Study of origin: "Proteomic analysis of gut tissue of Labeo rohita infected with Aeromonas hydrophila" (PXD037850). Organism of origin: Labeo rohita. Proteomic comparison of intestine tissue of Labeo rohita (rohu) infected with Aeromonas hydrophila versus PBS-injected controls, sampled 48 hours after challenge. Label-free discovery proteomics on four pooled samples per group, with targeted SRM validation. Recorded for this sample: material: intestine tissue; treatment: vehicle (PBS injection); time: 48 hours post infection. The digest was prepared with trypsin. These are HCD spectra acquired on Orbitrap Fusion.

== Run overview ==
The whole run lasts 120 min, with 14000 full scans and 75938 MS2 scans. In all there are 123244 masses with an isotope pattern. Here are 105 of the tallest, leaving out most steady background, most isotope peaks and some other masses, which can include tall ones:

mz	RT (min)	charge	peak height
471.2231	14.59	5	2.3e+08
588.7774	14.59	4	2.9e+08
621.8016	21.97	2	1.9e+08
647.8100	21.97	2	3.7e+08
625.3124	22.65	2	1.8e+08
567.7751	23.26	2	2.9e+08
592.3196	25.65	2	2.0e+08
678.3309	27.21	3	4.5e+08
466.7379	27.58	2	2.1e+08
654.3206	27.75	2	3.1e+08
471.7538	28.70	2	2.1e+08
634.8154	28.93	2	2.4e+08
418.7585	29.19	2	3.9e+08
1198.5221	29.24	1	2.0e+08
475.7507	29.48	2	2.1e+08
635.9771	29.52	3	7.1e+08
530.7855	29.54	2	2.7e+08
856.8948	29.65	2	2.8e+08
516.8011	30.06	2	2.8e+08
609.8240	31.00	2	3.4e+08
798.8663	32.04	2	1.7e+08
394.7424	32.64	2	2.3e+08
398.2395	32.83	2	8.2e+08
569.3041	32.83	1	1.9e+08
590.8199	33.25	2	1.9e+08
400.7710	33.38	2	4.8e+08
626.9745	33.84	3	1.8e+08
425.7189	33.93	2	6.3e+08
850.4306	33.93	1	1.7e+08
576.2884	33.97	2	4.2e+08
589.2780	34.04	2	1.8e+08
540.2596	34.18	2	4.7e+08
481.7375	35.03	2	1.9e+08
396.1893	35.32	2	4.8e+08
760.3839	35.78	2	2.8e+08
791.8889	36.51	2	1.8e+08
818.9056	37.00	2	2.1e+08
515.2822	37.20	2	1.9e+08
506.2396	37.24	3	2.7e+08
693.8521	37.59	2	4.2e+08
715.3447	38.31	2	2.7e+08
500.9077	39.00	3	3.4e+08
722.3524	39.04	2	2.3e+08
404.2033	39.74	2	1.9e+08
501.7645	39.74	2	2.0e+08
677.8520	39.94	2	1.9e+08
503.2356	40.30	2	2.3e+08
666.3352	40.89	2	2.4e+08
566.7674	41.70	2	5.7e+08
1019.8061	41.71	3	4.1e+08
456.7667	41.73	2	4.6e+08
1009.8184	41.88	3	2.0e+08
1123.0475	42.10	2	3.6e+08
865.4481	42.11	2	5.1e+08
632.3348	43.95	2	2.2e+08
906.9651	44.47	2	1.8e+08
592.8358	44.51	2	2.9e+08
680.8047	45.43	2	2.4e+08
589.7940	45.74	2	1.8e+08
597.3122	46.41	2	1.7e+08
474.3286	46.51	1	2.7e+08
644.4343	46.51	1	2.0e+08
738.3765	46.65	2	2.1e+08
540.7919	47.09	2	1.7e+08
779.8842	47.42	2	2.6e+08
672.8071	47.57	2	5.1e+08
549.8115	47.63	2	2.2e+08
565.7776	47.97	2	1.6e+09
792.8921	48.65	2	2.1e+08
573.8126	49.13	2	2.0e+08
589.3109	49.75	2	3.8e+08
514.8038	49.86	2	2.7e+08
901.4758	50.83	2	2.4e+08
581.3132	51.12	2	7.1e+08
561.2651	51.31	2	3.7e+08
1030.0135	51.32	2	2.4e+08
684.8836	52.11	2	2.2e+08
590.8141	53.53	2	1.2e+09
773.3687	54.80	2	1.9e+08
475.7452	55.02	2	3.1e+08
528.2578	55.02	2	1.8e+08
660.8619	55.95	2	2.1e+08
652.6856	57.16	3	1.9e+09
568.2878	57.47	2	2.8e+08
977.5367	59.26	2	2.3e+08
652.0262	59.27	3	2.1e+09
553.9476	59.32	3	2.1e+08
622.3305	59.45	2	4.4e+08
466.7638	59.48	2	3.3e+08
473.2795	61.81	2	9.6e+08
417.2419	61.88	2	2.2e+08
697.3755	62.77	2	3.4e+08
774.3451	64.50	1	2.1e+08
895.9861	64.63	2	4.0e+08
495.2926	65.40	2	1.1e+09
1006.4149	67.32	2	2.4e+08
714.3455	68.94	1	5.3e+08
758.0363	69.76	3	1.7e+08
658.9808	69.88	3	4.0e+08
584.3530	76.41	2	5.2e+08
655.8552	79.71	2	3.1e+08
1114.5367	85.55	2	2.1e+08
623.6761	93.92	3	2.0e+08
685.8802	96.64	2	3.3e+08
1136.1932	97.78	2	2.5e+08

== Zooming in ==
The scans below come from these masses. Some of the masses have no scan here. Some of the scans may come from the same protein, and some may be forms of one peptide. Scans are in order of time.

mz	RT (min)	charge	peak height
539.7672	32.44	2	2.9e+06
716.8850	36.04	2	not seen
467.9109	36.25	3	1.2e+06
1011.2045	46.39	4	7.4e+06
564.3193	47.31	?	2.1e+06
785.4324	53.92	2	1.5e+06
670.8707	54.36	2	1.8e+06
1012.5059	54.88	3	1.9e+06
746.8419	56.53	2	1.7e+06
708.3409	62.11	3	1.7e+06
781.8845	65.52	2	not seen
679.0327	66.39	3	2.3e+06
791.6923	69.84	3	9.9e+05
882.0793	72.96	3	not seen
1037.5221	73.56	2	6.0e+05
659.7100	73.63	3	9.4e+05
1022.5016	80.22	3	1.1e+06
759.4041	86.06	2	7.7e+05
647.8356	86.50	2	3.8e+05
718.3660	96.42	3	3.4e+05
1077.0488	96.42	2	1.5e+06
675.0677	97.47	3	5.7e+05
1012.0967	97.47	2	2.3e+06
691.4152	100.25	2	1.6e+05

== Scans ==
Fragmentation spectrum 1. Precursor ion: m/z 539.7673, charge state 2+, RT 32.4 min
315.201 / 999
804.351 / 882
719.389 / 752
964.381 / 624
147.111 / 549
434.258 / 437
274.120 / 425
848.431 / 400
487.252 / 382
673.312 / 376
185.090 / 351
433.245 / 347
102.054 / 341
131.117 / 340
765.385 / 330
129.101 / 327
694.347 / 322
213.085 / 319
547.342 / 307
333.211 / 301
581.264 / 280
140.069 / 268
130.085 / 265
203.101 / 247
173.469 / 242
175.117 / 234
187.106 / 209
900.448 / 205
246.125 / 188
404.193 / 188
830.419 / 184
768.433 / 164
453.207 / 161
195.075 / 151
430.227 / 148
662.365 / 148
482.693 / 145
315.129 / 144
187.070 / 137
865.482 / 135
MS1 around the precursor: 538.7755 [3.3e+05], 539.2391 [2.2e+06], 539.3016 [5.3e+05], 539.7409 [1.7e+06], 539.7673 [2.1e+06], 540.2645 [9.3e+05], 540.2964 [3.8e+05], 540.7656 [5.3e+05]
Best candidate: ETEGDITSVK - 99%
Ions assigned: 147.111 [y1], 333.211 [y3], 434.258 [y4], 547.342 [y5], 662.365 [y6], 719.389 [y7], 848.431 [y8], 129.101 [y1-18], 130.085 [y1-17], 315.201 [y3-18], 830.419 [y8-18], 213.085 [b2-18], 102.054 [a1], 203.101 [a2], 187.106 [SV internal]
Probably co-isolated: ADQALQYDR/2 at m/z 540.26, with 175.117 [y1], 187.070 [b2], 315.129 [b3], 453.207 [y3], 581.264 [y4], 694.347 [y5], 765.385 [y6]

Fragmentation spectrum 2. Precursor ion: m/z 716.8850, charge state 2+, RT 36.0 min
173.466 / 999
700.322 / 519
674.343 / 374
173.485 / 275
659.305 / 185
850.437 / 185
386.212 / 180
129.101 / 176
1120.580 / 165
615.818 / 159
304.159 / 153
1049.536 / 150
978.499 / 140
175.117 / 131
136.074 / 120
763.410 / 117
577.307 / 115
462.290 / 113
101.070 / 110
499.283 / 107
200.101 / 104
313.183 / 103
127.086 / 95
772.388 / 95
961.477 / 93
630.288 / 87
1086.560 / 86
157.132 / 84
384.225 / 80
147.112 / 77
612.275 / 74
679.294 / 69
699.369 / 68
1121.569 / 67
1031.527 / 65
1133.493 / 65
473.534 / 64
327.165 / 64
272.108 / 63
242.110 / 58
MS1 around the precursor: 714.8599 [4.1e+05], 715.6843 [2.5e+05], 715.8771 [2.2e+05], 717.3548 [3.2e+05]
Best candidate: none found

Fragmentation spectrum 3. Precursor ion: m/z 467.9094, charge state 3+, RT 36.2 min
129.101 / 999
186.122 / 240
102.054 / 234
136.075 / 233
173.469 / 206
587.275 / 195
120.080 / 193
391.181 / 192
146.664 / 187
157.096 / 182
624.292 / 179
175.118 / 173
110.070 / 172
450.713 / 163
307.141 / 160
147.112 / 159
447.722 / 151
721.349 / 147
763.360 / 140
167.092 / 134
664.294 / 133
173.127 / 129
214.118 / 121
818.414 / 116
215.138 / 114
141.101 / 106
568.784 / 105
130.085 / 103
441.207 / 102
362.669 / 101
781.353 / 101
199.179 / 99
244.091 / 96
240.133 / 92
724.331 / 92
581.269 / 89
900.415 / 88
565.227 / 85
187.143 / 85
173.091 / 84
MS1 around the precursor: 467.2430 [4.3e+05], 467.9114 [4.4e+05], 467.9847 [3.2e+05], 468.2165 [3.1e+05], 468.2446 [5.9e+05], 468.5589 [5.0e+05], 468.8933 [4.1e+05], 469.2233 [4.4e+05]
Best candidate: (cam)-SVSHANALTVMSK - 25% or SVSH(cam)ANALTVMSK - 10%
Positional isomers that this scan does not fully resolve.
Ions assigned (best match): 147.112 [y1], 724.331 [b7], 362.669 [b7^2], 129.101 [y1-18], 130.085 [y1-17], 110.070 [immonium H]

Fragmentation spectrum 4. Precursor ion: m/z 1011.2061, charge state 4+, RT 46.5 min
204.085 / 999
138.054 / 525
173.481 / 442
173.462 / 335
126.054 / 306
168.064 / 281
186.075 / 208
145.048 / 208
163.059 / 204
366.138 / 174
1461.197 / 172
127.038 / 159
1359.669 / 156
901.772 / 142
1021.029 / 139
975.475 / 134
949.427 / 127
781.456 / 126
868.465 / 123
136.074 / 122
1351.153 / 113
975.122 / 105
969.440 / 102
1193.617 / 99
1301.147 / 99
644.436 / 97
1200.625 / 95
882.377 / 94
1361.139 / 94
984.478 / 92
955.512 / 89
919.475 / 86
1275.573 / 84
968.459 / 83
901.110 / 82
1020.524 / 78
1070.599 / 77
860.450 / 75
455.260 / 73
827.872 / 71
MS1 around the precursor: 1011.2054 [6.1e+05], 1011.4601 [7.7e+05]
Best candidate: not identified

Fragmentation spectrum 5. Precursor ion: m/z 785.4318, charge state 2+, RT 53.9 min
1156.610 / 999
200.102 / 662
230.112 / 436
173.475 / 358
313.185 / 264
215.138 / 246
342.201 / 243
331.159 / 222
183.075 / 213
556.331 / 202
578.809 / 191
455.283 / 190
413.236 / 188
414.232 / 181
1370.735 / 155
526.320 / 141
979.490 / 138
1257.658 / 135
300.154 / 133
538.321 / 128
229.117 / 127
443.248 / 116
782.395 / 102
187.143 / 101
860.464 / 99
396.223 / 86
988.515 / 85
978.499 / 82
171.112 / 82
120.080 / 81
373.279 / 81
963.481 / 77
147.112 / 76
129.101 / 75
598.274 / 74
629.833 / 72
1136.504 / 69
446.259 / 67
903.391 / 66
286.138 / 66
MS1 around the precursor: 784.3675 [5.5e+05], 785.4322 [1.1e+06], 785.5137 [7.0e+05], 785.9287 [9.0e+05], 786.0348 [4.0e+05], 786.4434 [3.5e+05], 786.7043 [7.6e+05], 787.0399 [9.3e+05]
Best candidate: AQLTPAQTEALAVEK - 99%
Ions assigned: 147.112 [y1], 446.259 [y4], 860.464 [y8], 988.515 [y9], 1156.610 [y11], 578.809 [y11^2], 1257.658 [y12], 1370.735 [y13], 200.102 [b2], 313.185 [b3], 414.232 [b4], 129.101 [y1-18], 183.075 [b2-17], 396.223 [b4-18], 171.112 [AV internal], 187.143 [LT-28 internal], 215.138 [LT internal], 229.117 [VE internal], 230.112 [QT internal], 300.154 [AVE internal], 413.236 [LAVE internal], 598.274 [PAQTEA internal]

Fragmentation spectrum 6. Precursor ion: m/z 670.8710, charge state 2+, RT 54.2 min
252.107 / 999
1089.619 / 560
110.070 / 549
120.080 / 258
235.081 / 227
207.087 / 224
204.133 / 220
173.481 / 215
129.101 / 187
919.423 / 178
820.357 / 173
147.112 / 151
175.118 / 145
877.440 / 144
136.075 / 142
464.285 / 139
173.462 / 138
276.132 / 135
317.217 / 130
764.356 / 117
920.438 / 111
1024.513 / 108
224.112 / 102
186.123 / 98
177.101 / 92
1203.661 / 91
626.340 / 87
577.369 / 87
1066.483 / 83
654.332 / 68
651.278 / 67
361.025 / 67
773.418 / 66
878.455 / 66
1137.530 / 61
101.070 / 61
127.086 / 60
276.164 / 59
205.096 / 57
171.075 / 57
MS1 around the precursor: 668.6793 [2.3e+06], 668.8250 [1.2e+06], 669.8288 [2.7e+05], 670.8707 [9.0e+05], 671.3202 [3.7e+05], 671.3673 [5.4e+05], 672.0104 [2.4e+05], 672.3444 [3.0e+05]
Best candidate: HNPTNSILFLGK - 99%
Ions assigned: 147.112 [y1], 204.133 [y2], 317.217 [y3], 464.285 [y4], 577.369 [y5], 1089.619 [y10], 1203.661 [y11], 252.107 [b2], 651.278 [b6], 764.356 [b7], 877.440 [b8], 1024.513 [b9], 129.101 [y1-18], 186.123 [y2-18], 235.081 [b2-17], 224.112 [a2], 110.070 [immonium H], 120.080 [immonium F]

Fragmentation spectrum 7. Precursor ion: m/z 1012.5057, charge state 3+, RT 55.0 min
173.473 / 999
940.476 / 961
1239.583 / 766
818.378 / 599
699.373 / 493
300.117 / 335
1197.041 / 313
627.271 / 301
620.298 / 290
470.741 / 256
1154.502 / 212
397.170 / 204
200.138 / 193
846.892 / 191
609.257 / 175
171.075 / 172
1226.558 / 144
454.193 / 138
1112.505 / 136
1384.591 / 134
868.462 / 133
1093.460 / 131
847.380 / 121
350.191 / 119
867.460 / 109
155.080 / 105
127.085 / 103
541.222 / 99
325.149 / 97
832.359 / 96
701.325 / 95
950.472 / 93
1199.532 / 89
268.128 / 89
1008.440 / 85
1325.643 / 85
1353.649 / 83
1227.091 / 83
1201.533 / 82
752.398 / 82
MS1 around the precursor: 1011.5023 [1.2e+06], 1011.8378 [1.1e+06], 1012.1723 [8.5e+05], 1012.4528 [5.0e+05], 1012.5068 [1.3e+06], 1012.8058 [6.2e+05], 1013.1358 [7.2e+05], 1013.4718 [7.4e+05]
Best candidate: KC(cam)PALLQEMINVGC(cam)QLTMMATSRGGLR - 60%
Ions assigned: 1325.643 [y24^2], 940.476 [b8], 470.741 [b8^2]

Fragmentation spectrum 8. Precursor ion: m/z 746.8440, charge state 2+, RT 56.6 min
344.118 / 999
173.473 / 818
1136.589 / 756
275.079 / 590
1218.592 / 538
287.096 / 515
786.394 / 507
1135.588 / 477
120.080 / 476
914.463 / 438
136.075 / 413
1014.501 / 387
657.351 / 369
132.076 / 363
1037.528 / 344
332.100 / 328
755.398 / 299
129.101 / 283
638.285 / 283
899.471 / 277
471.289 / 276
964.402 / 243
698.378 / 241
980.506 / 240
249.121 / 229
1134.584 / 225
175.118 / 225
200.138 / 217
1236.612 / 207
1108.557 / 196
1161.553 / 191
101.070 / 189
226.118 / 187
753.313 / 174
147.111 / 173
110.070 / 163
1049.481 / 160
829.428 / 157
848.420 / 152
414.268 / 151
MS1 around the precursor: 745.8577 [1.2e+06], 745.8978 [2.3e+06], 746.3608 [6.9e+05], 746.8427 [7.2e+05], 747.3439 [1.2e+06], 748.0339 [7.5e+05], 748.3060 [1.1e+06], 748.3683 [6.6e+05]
Best candidate: NC(cam)GFDIEGEGPAVK - 99%
Ions assigned: 147.111 [y1], 414.268 [y4], 471.289 [y5], 657.351 [y7], 786.394 [y8], 899.471 [y9], 1014.501 [y10], 1218.592 [y12], 275.079 [b2], 332.100 [b3], 129.101 [y1-18], 226.118 [GPA internal], 120.080 [immonium F]

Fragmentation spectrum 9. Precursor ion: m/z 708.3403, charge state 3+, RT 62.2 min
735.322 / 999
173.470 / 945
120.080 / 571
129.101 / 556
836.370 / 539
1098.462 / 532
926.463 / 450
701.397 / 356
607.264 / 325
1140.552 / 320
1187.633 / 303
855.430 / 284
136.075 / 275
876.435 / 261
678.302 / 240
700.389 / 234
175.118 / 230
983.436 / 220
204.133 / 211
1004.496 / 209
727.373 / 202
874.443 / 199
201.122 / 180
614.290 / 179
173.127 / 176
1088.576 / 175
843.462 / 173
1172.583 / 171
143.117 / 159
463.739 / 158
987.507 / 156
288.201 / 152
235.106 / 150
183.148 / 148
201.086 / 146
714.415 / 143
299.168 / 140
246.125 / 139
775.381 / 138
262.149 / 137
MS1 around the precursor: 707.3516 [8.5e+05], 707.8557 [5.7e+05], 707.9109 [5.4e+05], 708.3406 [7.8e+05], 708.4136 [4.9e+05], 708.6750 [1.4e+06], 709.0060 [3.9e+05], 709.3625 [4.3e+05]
Best candidate: LYHAELQAVDFTGASEESR - 99%
Ions assigned: 175.118 [y1], 262.149 [y2], 607.264 [y5], 678.302 [y6], 735.322 [y7], 836.370 [y8], 983.436 [y9], 1098.462 [y10], 614.290 [b5], 727.373 [b6], 855.430 [b7], 926.463 [b8], 463.739 [b8^2], 1140.552 [b10], 201.086 [AE internal], 299.168 [QAV internal], 120.080 [immonium F], 136.075 [immonium Y]

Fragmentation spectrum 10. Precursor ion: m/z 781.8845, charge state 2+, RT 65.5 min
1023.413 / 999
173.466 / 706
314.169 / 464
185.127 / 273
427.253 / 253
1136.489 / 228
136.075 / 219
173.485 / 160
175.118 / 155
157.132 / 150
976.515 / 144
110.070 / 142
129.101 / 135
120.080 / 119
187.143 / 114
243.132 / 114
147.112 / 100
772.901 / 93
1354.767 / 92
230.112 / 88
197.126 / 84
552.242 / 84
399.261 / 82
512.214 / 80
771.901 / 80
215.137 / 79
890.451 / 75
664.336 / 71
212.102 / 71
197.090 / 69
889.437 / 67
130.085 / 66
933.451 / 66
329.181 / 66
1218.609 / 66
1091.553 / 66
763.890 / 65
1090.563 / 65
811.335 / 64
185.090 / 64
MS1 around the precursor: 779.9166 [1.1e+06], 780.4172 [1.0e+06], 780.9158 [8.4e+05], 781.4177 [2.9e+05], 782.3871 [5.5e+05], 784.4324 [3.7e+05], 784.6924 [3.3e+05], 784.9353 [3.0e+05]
Best candidate: ALEILPDC(cam)VC(cam)SSAK - 99%
Ions assigned: 147.112 [y1], 552.242 [y5], 811.335 [y7], 1023.413 [y9], 512.214 [y9^2], 1136.489 [y10], 185.127 [b2], 314.169 [b3], 427.253 [b4], 129.101 [y1-18], 130.085 [y1-17], 157.132 [a2], 215.137 [LE-28 internal], 243.132 [LE internal]

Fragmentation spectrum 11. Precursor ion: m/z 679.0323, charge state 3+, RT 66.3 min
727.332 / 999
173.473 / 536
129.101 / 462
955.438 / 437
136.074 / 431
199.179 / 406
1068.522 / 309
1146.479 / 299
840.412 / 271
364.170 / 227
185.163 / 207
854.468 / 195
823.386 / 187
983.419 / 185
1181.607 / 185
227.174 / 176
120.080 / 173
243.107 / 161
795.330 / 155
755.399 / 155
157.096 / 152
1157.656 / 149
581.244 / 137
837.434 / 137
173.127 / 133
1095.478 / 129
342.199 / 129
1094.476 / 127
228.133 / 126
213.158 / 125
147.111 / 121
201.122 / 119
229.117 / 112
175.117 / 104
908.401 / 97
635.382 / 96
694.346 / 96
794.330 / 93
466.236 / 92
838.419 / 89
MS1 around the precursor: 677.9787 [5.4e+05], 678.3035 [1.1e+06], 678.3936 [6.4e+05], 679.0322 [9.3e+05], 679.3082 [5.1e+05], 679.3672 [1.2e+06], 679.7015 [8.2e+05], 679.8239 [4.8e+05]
Best candidate: LINQGASAVILDLPSSDGHK - 90%
Ions assigned: 147.111 [y1], 727.332 [y7], 364.170 [y7^2], 840.412 [y8], 955.438 [y9], 1068.522 [y10], 1181.607 [y11], 227.174 [b2], 755.399 [b8], 854.468 [b9], 129.101 [y1-18], 823.386 [y8-17], 837.434 [b9-17], 199.179 [a2], 185.163 [VI-28 internal], 201.122 [LD-28 internal], 213.158 [VI internal], 228.133 [IN internal], 229.117 [LD internal], 243.107 [NQ internal], 342.199 [ILD internal]

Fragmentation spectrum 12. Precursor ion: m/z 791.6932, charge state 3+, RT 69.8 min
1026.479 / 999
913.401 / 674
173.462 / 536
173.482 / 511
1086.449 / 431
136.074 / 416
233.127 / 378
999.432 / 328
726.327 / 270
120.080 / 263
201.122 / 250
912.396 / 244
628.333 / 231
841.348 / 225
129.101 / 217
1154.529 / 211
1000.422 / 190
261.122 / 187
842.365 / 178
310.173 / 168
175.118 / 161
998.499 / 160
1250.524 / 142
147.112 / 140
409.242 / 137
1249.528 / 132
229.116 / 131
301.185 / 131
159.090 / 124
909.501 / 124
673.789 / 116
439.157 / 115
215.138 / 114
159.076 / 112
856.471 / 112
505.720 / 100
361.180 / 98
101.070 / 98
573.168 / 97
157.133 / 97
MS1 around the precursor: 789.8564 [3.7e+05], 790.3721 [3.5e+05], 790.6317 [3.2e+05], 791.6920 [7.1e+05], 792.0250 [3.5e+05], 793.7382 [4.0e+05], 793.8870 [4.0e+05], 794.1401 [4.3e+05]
Best candidate: IDFVAHDDIPYSSADSDDVYK via the M+1 peak - 99%
Ions assigned: 147.112 [y1], 310.173 [y2], 409.242 [y3], 726.327 [y6], 841.348 [y7], 912.396 [y8], 999.432 [y9], 1086.449 [y10], 1249.528 [y11], 673.789 [y12^2], 229.116 [b2], 913.401 [b8], 1026.479 [b9], 129.101 [y1-18], 201.122 [a2], 159.076 [SA internal], 233.127 [PY-28 internal], 261.122 [PY internal], 439.157 [AHDD internal], 120.080 [immonium F], 136.074 [immonium Y], 1250.524 [y11+i]

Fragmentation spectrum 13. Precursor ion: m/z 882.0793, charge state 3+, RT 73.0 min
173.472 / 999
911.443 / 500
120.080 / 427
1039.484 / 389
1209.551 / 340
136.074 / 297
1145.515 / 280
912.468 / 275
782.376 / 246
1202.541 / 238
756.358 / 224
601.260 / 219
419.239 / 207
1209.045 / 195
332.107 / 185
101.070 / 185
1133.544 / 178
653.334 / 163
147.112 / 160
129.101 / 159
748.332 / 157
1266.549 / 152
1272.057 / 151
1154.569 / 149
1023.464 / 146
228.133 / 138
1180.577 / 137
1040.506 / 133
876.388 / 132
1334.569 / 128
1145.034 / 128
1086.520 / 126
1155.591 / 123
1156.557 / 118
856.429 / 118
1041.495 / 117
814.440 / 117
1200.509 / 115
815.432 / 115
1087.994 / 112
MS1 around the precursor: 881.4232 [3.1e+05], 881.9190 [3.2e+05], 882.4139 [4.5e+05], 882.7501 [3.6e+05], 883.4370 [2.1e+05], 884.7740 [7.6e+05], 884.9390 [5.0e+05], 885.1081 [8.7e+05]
Best candidate: INQNETRPVQMMYQEESFPFR - 99%
Ions assigned: 419.239 [y3], 653.334 [y5], 782.376 [y6], 1039.484 [y8], 1202.541 [y9], 1023.464 [y16^2], 1087.994 [y17^2], 1145.034 [y18^2], 1209.045 [y19^2], 228.133 [b2], 856.429 [b7], 1180.577 [b10], 876.388 [p-17^3], 101.070 [immonium Q], 120.080 [immonium F], 136.074 [immonium Y], 1209.551 [y19^2+i]

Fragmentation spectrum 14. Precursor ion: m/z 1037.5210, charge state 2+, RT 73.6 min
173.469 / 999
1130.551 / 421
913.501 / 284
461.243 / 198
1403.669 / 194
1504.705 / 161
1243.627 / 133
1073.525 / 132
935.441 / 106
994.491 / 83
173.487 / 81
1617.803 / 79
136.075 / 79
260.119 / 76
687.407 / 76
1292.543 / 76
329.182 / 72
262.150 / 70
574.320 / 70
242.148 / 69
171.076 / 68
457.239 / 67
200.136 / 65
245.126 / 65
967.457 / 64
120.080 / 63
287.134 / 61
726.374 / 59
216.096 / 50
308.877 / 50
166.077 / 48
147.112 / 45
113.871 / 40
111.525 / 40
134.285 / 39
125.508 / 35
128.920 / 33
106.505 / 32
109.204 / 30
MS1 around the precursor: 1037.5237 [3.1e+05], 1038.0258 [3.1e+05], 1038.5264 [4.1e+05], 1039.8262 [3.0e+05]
Best candidate: VAASQLTC(cam)LGC(cam)PELIAQSR - 99%
Ions assigned: 262.150 [y2], 461.243 [y4], 574.320 [y5], 687.407 [y6], 913.501 [y8], 1073.525 [y9], 1130.551 [y10], 1243.627 [y11], 1403.669 [y12], 1504.705 [y13], 1617.803 [y14], 242.148 [b3], 329.182 [b4], 457.239 [b5], 245.126 [y2-17], 216.096 [SQ internal], 287.134 [ASQ internal]

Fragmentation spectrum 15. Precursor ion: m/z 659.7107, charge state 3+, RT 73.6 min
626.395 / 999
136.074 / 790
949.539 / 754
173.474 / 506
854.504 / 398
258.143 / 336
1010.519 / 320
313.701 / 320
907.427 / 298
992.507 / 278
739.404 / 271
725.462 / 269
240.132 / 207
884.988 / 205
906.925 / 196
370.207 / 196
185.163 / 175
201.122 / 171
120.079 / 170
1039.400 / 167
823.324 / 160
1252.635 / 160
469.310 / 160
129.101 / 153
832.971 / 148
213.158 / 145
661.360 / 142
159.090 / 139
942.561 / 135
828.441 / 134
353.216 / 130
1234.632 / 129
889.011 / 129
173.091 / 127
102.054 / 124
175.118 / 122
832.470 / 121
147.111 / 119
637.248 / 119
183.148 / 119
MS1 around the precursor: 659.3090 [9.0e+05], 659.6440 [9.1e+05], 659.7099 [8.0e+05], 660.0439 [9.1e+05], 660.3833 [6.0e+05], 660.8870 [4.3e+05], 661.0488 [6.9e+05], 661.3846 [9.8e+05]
Best candidate: EAIIRPTDNIEVPQLIR - 90%
Ions assigned: 175.118 [y1], 626.395 [y5], 313.701 [y5^2], 725.462 [y6], 854.504 [y7], 832.470 [y14^2], 889.011 [y15^2], 1010.519 [b9], 1252.635 [b11], 992.507 [b9-18], 1234.632 [b11-18], 102.054 [a1], 173.091 [a2], 832.971 [y14^2+i]

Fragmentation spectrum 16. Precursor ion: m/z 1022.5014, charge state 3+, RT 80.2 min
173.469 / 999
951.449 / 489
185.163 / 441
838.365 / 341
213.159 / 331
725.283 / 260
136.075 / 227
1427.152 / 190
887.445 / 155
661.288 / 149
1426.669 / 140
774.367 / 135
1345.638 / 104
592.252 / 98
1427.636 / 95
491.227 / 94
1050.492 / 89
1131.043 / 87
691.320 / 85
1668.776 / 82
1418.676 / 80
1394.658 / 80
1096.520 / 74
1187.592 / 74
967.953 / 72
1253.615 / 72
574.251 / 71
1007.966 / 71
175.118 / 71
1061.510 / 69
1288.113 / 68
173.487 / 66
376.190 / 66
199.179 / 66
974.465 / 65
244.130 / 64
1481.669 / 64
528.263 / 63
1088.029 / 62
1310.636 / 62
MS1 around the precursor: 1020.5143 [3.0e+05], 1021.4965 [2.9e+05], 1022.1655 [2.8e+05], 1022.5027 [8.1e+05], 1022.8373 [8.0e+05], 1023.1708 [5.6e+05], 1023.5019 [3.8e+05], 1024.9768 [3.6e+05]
Best candidate: VLYDAEISQIHQSVTDTNVILSM(ox)DNSR via the M+1 peak - 85%
Ions assigned: 175.118 [y1], 376.190 [y3], 491.227 [y4], 725.283 [y6], 838.365 [y7], 951.449 [y8], 1481.669 [y13], 1131.043 [y20^2], 1187.592 [y21^2], 1426.669 [y25^2], 213.159 [b2], 691.320 [b6], 1007.966 [b18^2], 574.251 [y5-64], 661.288 [y6-64], 774.367 [y7-64], 887.445 [y8-64], 1394.658 [y25-64^2], 185.163 [a2], 136.075 [immonium Y]

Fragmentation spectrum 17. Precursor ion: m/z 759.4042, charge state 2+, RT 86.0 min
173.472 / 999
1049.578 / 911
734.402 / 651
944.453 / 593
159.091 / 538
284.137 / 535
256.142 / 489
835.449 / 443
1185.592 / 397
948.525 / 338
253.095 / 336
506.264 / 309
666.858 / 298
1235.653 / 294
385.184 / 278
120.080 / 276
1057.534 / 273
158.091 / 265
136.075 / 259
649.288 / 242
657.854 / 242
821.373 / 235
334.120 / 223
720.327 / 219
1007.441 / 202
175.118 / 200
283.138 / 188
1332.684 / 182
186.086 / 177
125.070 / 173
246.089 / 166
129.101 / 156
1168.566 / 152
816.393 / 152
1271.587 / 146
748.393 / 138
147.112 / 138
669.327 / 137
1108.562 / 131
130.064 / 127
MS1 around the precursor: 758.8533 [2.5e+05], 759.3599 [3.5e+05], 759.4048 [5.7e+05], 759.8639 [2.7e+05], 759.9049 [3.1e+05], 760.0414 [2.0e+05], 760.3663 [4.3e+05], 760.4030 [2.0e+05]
Best candidate: NAPWTLTPEFLTK - 99%
Ions assigned: 147.112 [y1], 734.402 [y6], 835.449 [y7], 948.525 [y8], 1049.578 [y9], 1235.653 [y10], 666.858 [y11^2], 186.086 [b2], 283.138 [b3], 129.101 [y1-18], 657.854 [y11-18^2], 158.091 [a2], 385.184 [PWT internal], 120.080 [immonium F], 159.091 [immonium W]
Probably co-isolated: WM(ox)QLGAFYPFSR/2 at m/z 759.86, with 175.118 [y1], 334.120 [b2], 506.264 [y4], 669.327 [y5], 816.393 [y6], 944.453 [y8], 1057.534 [y9], 1185.592 [y10]

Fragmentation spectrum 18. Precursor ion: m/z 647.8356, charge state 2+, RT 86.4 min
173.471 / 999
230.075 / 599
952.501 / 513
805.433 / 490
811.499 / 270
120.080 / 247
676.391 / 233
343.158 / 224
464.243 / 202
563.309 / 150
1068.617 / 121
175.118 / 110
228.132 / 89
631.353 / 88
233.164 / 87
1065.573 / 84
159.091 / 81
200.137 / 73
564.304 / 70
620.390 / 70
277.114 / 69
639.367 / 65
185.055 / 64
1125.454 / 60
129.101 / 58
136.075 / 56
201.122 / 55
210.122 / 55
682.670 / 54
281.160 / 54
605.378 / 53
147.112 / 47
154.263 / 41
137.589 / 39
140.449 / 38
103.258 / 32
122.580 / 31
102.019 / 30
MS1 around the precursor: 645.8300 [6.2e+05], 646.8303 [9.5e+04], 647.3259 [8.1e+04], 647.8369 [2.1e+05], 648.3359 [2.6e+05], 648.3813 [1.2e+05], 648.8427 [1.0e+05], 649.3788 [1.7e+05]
Best candidate: DNLFELVTTSR - 99%
Ions assigned: 175.118 [y1], 464.243 [y4], 563.309 [y5], 676.391 [y6], 805.433 [y7], 952.501 [y8], 230.075 [b2], 343.158 [b3], 200.137 [NL-28 internal], 201.122 [VT internal], 228.132 [NL internal], 277.114 [FE internal], 120.080 [immonium F]

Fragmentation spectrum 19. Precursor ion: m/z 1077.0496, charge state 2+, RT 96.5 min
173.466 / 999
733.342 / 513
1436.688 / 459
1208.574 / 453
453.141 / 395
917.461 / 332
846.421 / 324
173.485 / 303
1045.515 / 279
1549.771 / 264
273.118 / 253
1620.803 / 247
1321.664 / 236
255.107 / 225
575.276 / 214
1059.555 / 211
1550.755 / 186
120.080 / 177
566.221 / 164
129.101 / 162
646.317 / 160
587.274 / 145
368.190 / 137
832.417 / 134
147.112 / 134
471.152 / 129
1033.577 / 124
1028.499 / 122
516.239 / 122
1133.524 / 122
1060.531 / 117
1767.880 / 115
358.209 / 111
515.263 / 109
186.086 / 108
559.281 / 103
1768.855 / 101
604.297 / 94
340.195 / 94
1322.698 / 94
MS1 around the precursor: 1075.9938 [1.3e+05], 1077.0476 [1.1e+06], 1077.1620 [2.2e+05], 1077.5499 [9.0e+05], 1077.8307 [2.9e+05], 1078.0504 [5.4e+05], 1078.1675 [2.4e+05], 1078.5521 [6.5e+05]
Best candidate: ANSLFALDLYQALSANNAEK - 99%
Ions assigned: 147.112 [y1], 575.276 [y5], 646.317 [y6], 733.342 [y7], 846.421 [y8], 917.461 [y9], 1045.515 [y10], 1208.574 [y11], 1321.664 [y12], 1436.688 [y13], 1549.771 [y14], 1620.803 [y15], 1767.880 [y16], 186.086 [b2], 273.118 [b3], 604.297 [b6], 832.417 [b8], 129.101 [y1-18], 1028.499 [y10-17], 255.107 [b3-18], 368.190 [b4-18], 515.263 [b5-18], 516.239 [b5-17], 587.274 [b6-17], 120.080 [immonium F]

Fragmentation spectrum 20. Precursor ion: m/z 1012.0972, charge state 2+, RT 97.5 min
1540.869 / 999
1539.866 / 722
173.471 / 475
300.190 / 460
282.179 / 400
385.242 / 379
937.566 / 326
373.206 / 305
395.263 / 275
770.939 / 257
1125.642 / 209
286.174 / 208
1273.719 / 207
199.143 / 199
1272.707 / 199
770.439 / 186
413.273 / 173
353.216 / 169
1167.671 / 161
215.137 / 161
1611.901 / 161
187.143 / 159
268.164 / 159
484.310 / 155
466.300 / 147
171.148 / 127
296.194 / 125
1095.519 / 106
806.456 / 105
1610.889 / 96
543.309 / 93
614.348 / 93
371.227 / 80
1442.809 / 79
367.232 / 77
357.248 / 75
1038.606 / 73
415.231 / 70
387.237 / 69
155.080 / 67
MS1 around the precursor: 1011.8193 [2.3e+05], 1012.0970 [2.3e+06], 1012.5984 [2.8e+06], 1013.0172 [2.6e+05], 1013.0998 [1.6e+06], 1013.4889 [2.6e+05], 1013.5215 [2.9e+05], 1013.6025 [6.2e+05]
Best candidate: VVTIAPGLFSTPLLAGLPEK - 99%
Ions assigned: 373.206 [y3], 543.309 [y5], 614.348 [y6], 937.566 [y9], 1038.606 [y10], 1125.642 [y11], 1272.707 [y12], 1442.809 [y14], 1539.866 [y15], 770.439 [y15^2], 1610.889 [y16], 199.143 [b2], 300.190 [b3], 413.273 [b4], 484.310 [b5], 282.179 [b3-18], 395.263 [b4-18], 466.300 [b5-18], 171.148 [a2], 155.080 [PG internal], 187.143 [TI-28 internal], 215.137 [TI internal], 268.164 [PGL internal], 286.174 [TIA internal], 385.242 [VTIA internal], 415.231 [PGLF internal], 770.939 [y15^2+i], 1273.719 [y12+i], 1540.869 [y15+i], 1611.901 [y16+i]

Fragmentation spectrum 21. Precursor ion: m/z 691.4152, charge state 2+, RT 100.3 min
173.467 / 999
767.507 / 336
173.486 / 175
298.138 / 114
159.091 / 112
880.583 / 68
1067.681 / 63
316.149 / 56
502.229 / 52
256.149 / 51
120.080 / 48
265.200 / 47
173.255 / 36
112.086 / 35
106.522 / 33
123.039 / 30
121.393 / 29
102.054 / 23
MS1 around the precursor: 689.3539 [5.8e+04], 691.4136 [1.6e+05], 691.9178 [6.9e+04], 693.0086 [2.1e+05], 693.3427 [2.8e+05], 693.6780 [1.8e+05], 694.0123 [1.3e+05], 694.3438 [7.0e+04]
Best candidate: DSIWLPVLVIAR - 90%
Ions assigned: 767.507 [y7], 880.583 [y8], 316.149 [b3], 502.229 [b4], 298.138 [b3-18], 112.086 [immonium R-17], 159.091 [immonium W]

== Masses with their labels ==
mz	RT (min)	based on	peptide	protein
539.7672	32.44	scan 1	ETEGDITSVK	T-complex protein 1 subunit theta (A0ABQ8MC01)
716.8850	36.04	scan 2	unlabelled	-
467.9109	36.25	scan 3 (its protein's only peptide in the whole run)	(cam)-SVSHANALTVMSK (only a guess)	ATXN7L3, if the peptide is right (rests on one peptide)
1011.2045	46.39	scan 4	unlabelled	-
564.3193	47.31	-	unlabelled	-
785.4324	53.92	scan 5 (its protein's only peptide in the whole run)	AQLTPAQTEALAVEK	Transcription factor A, mitochondrial (A0ABQ8M762) (rests on one peptide)
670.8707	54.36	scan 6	HNPTNSILFLGK	Leukocyte elastase inhibitor (A0A498NBE7)
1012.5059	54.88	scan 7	KC(cam)PALLQEMINVGC(cam)QLTMMATSRGGLR (uncertain)	Translocation protein SEC63 homolog (A0A498M794), if the peptide is right
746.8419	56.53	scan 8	NC(cam)GFDIEGEGPAVK	T-complex protein 1 subunit theta (A0ABQ8MC01)
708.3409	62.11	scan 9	LYHAELQAVDFTGASEESR	Leukocyte elastase inhibitor (A0A498NBE7)
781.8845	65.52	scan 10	ALEILPDC(cam)VC(cam)SSAK	T-complex protein 1 subunit theta (A0ABQ8MC01)
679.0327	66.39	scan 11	LINQGASAVILDLPSSDGHK	3-hydroxyacyl-CoA dehydrogenase type-2 (A0A498LBK9)
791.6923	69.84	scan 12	IDFVAHDDIPYSSADSDDVYK via the M+1 peak	Choline-phosphate cytidylyltransferase A (A0ABQ8MWL0)
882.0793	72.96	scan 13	INQNETRPVQMMYQEESFPFR	Leukocyte elastase inhibitor (A0A498NBE7)
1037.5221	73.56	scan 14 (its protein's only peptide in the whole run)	VAASQLTC(cam)LGC(cam)PELIAQSR	UDP-N-acetylglucosamine--peptide N-acetylglucosaminyltransferase 110 kDa subunit (A0ABQ8L0U0) (rests on one peptide)
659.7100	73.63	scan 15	EAIIRPTDNIEVPQLIR	Translocation protein SEC63 homolog (A0A498M794)
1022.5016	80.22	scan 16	VLYDAEISQIHQSVTDTNVILSM(ox)DNSR via the M+1 peak	KRT2 of Homo sapiens (or a close relative), a contaminant
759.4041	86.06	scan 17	NAPWTLTPEFLTK	Choline-phosphate cytidylyltransferase A (A0ABQ8MWL0)
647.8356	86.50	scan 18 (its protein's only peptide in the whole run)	DNLFELVTTSR	Pleckstrin homology domain-containing family A member 1 (A0ABQ8M707) (rests on one peptide)
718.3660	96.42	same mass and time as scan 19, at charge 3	ANSLFALDLYQALSANNAEK	Leukocyte elastase inhibitor (A0A498NBE7)
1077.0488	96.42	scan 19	ANSLFALDLYQALSANNAEK	Leukocyte elastase inhibitor (A0A498NBE7)
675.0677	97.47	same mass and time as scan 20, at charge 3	VVTIAPGLFSTPLLAGLPEK	3-hydroxyacyl-CoA dehydrogenase type-2 (A0A498LBK9)
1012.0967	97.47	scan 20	VVTIAPGLFSTPLLAGLPEK	3-hydroxyacyl-CoA dehydrogenase type-2 (A0A498LBK9)
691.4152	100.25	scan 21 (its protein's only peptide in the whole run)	DSIWLPVLVIAR	Equilibrative nucleoside transporter 1 (A0ABQ8M5C2) (rests on one peptide)

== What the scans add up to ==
- Scans 1, 8 and 10: 3 peptides of T-complex protein 1 subunit theta (H4Q32_022358, A0ABQ8MC01). These scans cover residues 139-152, 226-235 and 477-490 of its 558 residues.
- Scans 6, 9, 13 and 19: 4 peptides of Leukocyte elastase inhibitor (ROHU_020621, A0A498NBE7). These scans cover residues 7-26, 111-129, 187-207 and 364-375 of its 380 residues.
- Scans 11 and 20: 2 peptides of 3-hydroxyacyl-CoA dehydrogenase type-2 (ROHU_020975, A0A498LBK9). These scans cover residues 20-39 and 183-202 of its 251 residues.
- Scans 12 and 17: 2 peptides of Choline-phosphate cytidylyltransferase A (H4Q32_003669, A0ABQ8MWL0). These scans cover residues 145-157 and 160-180 of its 374 residues.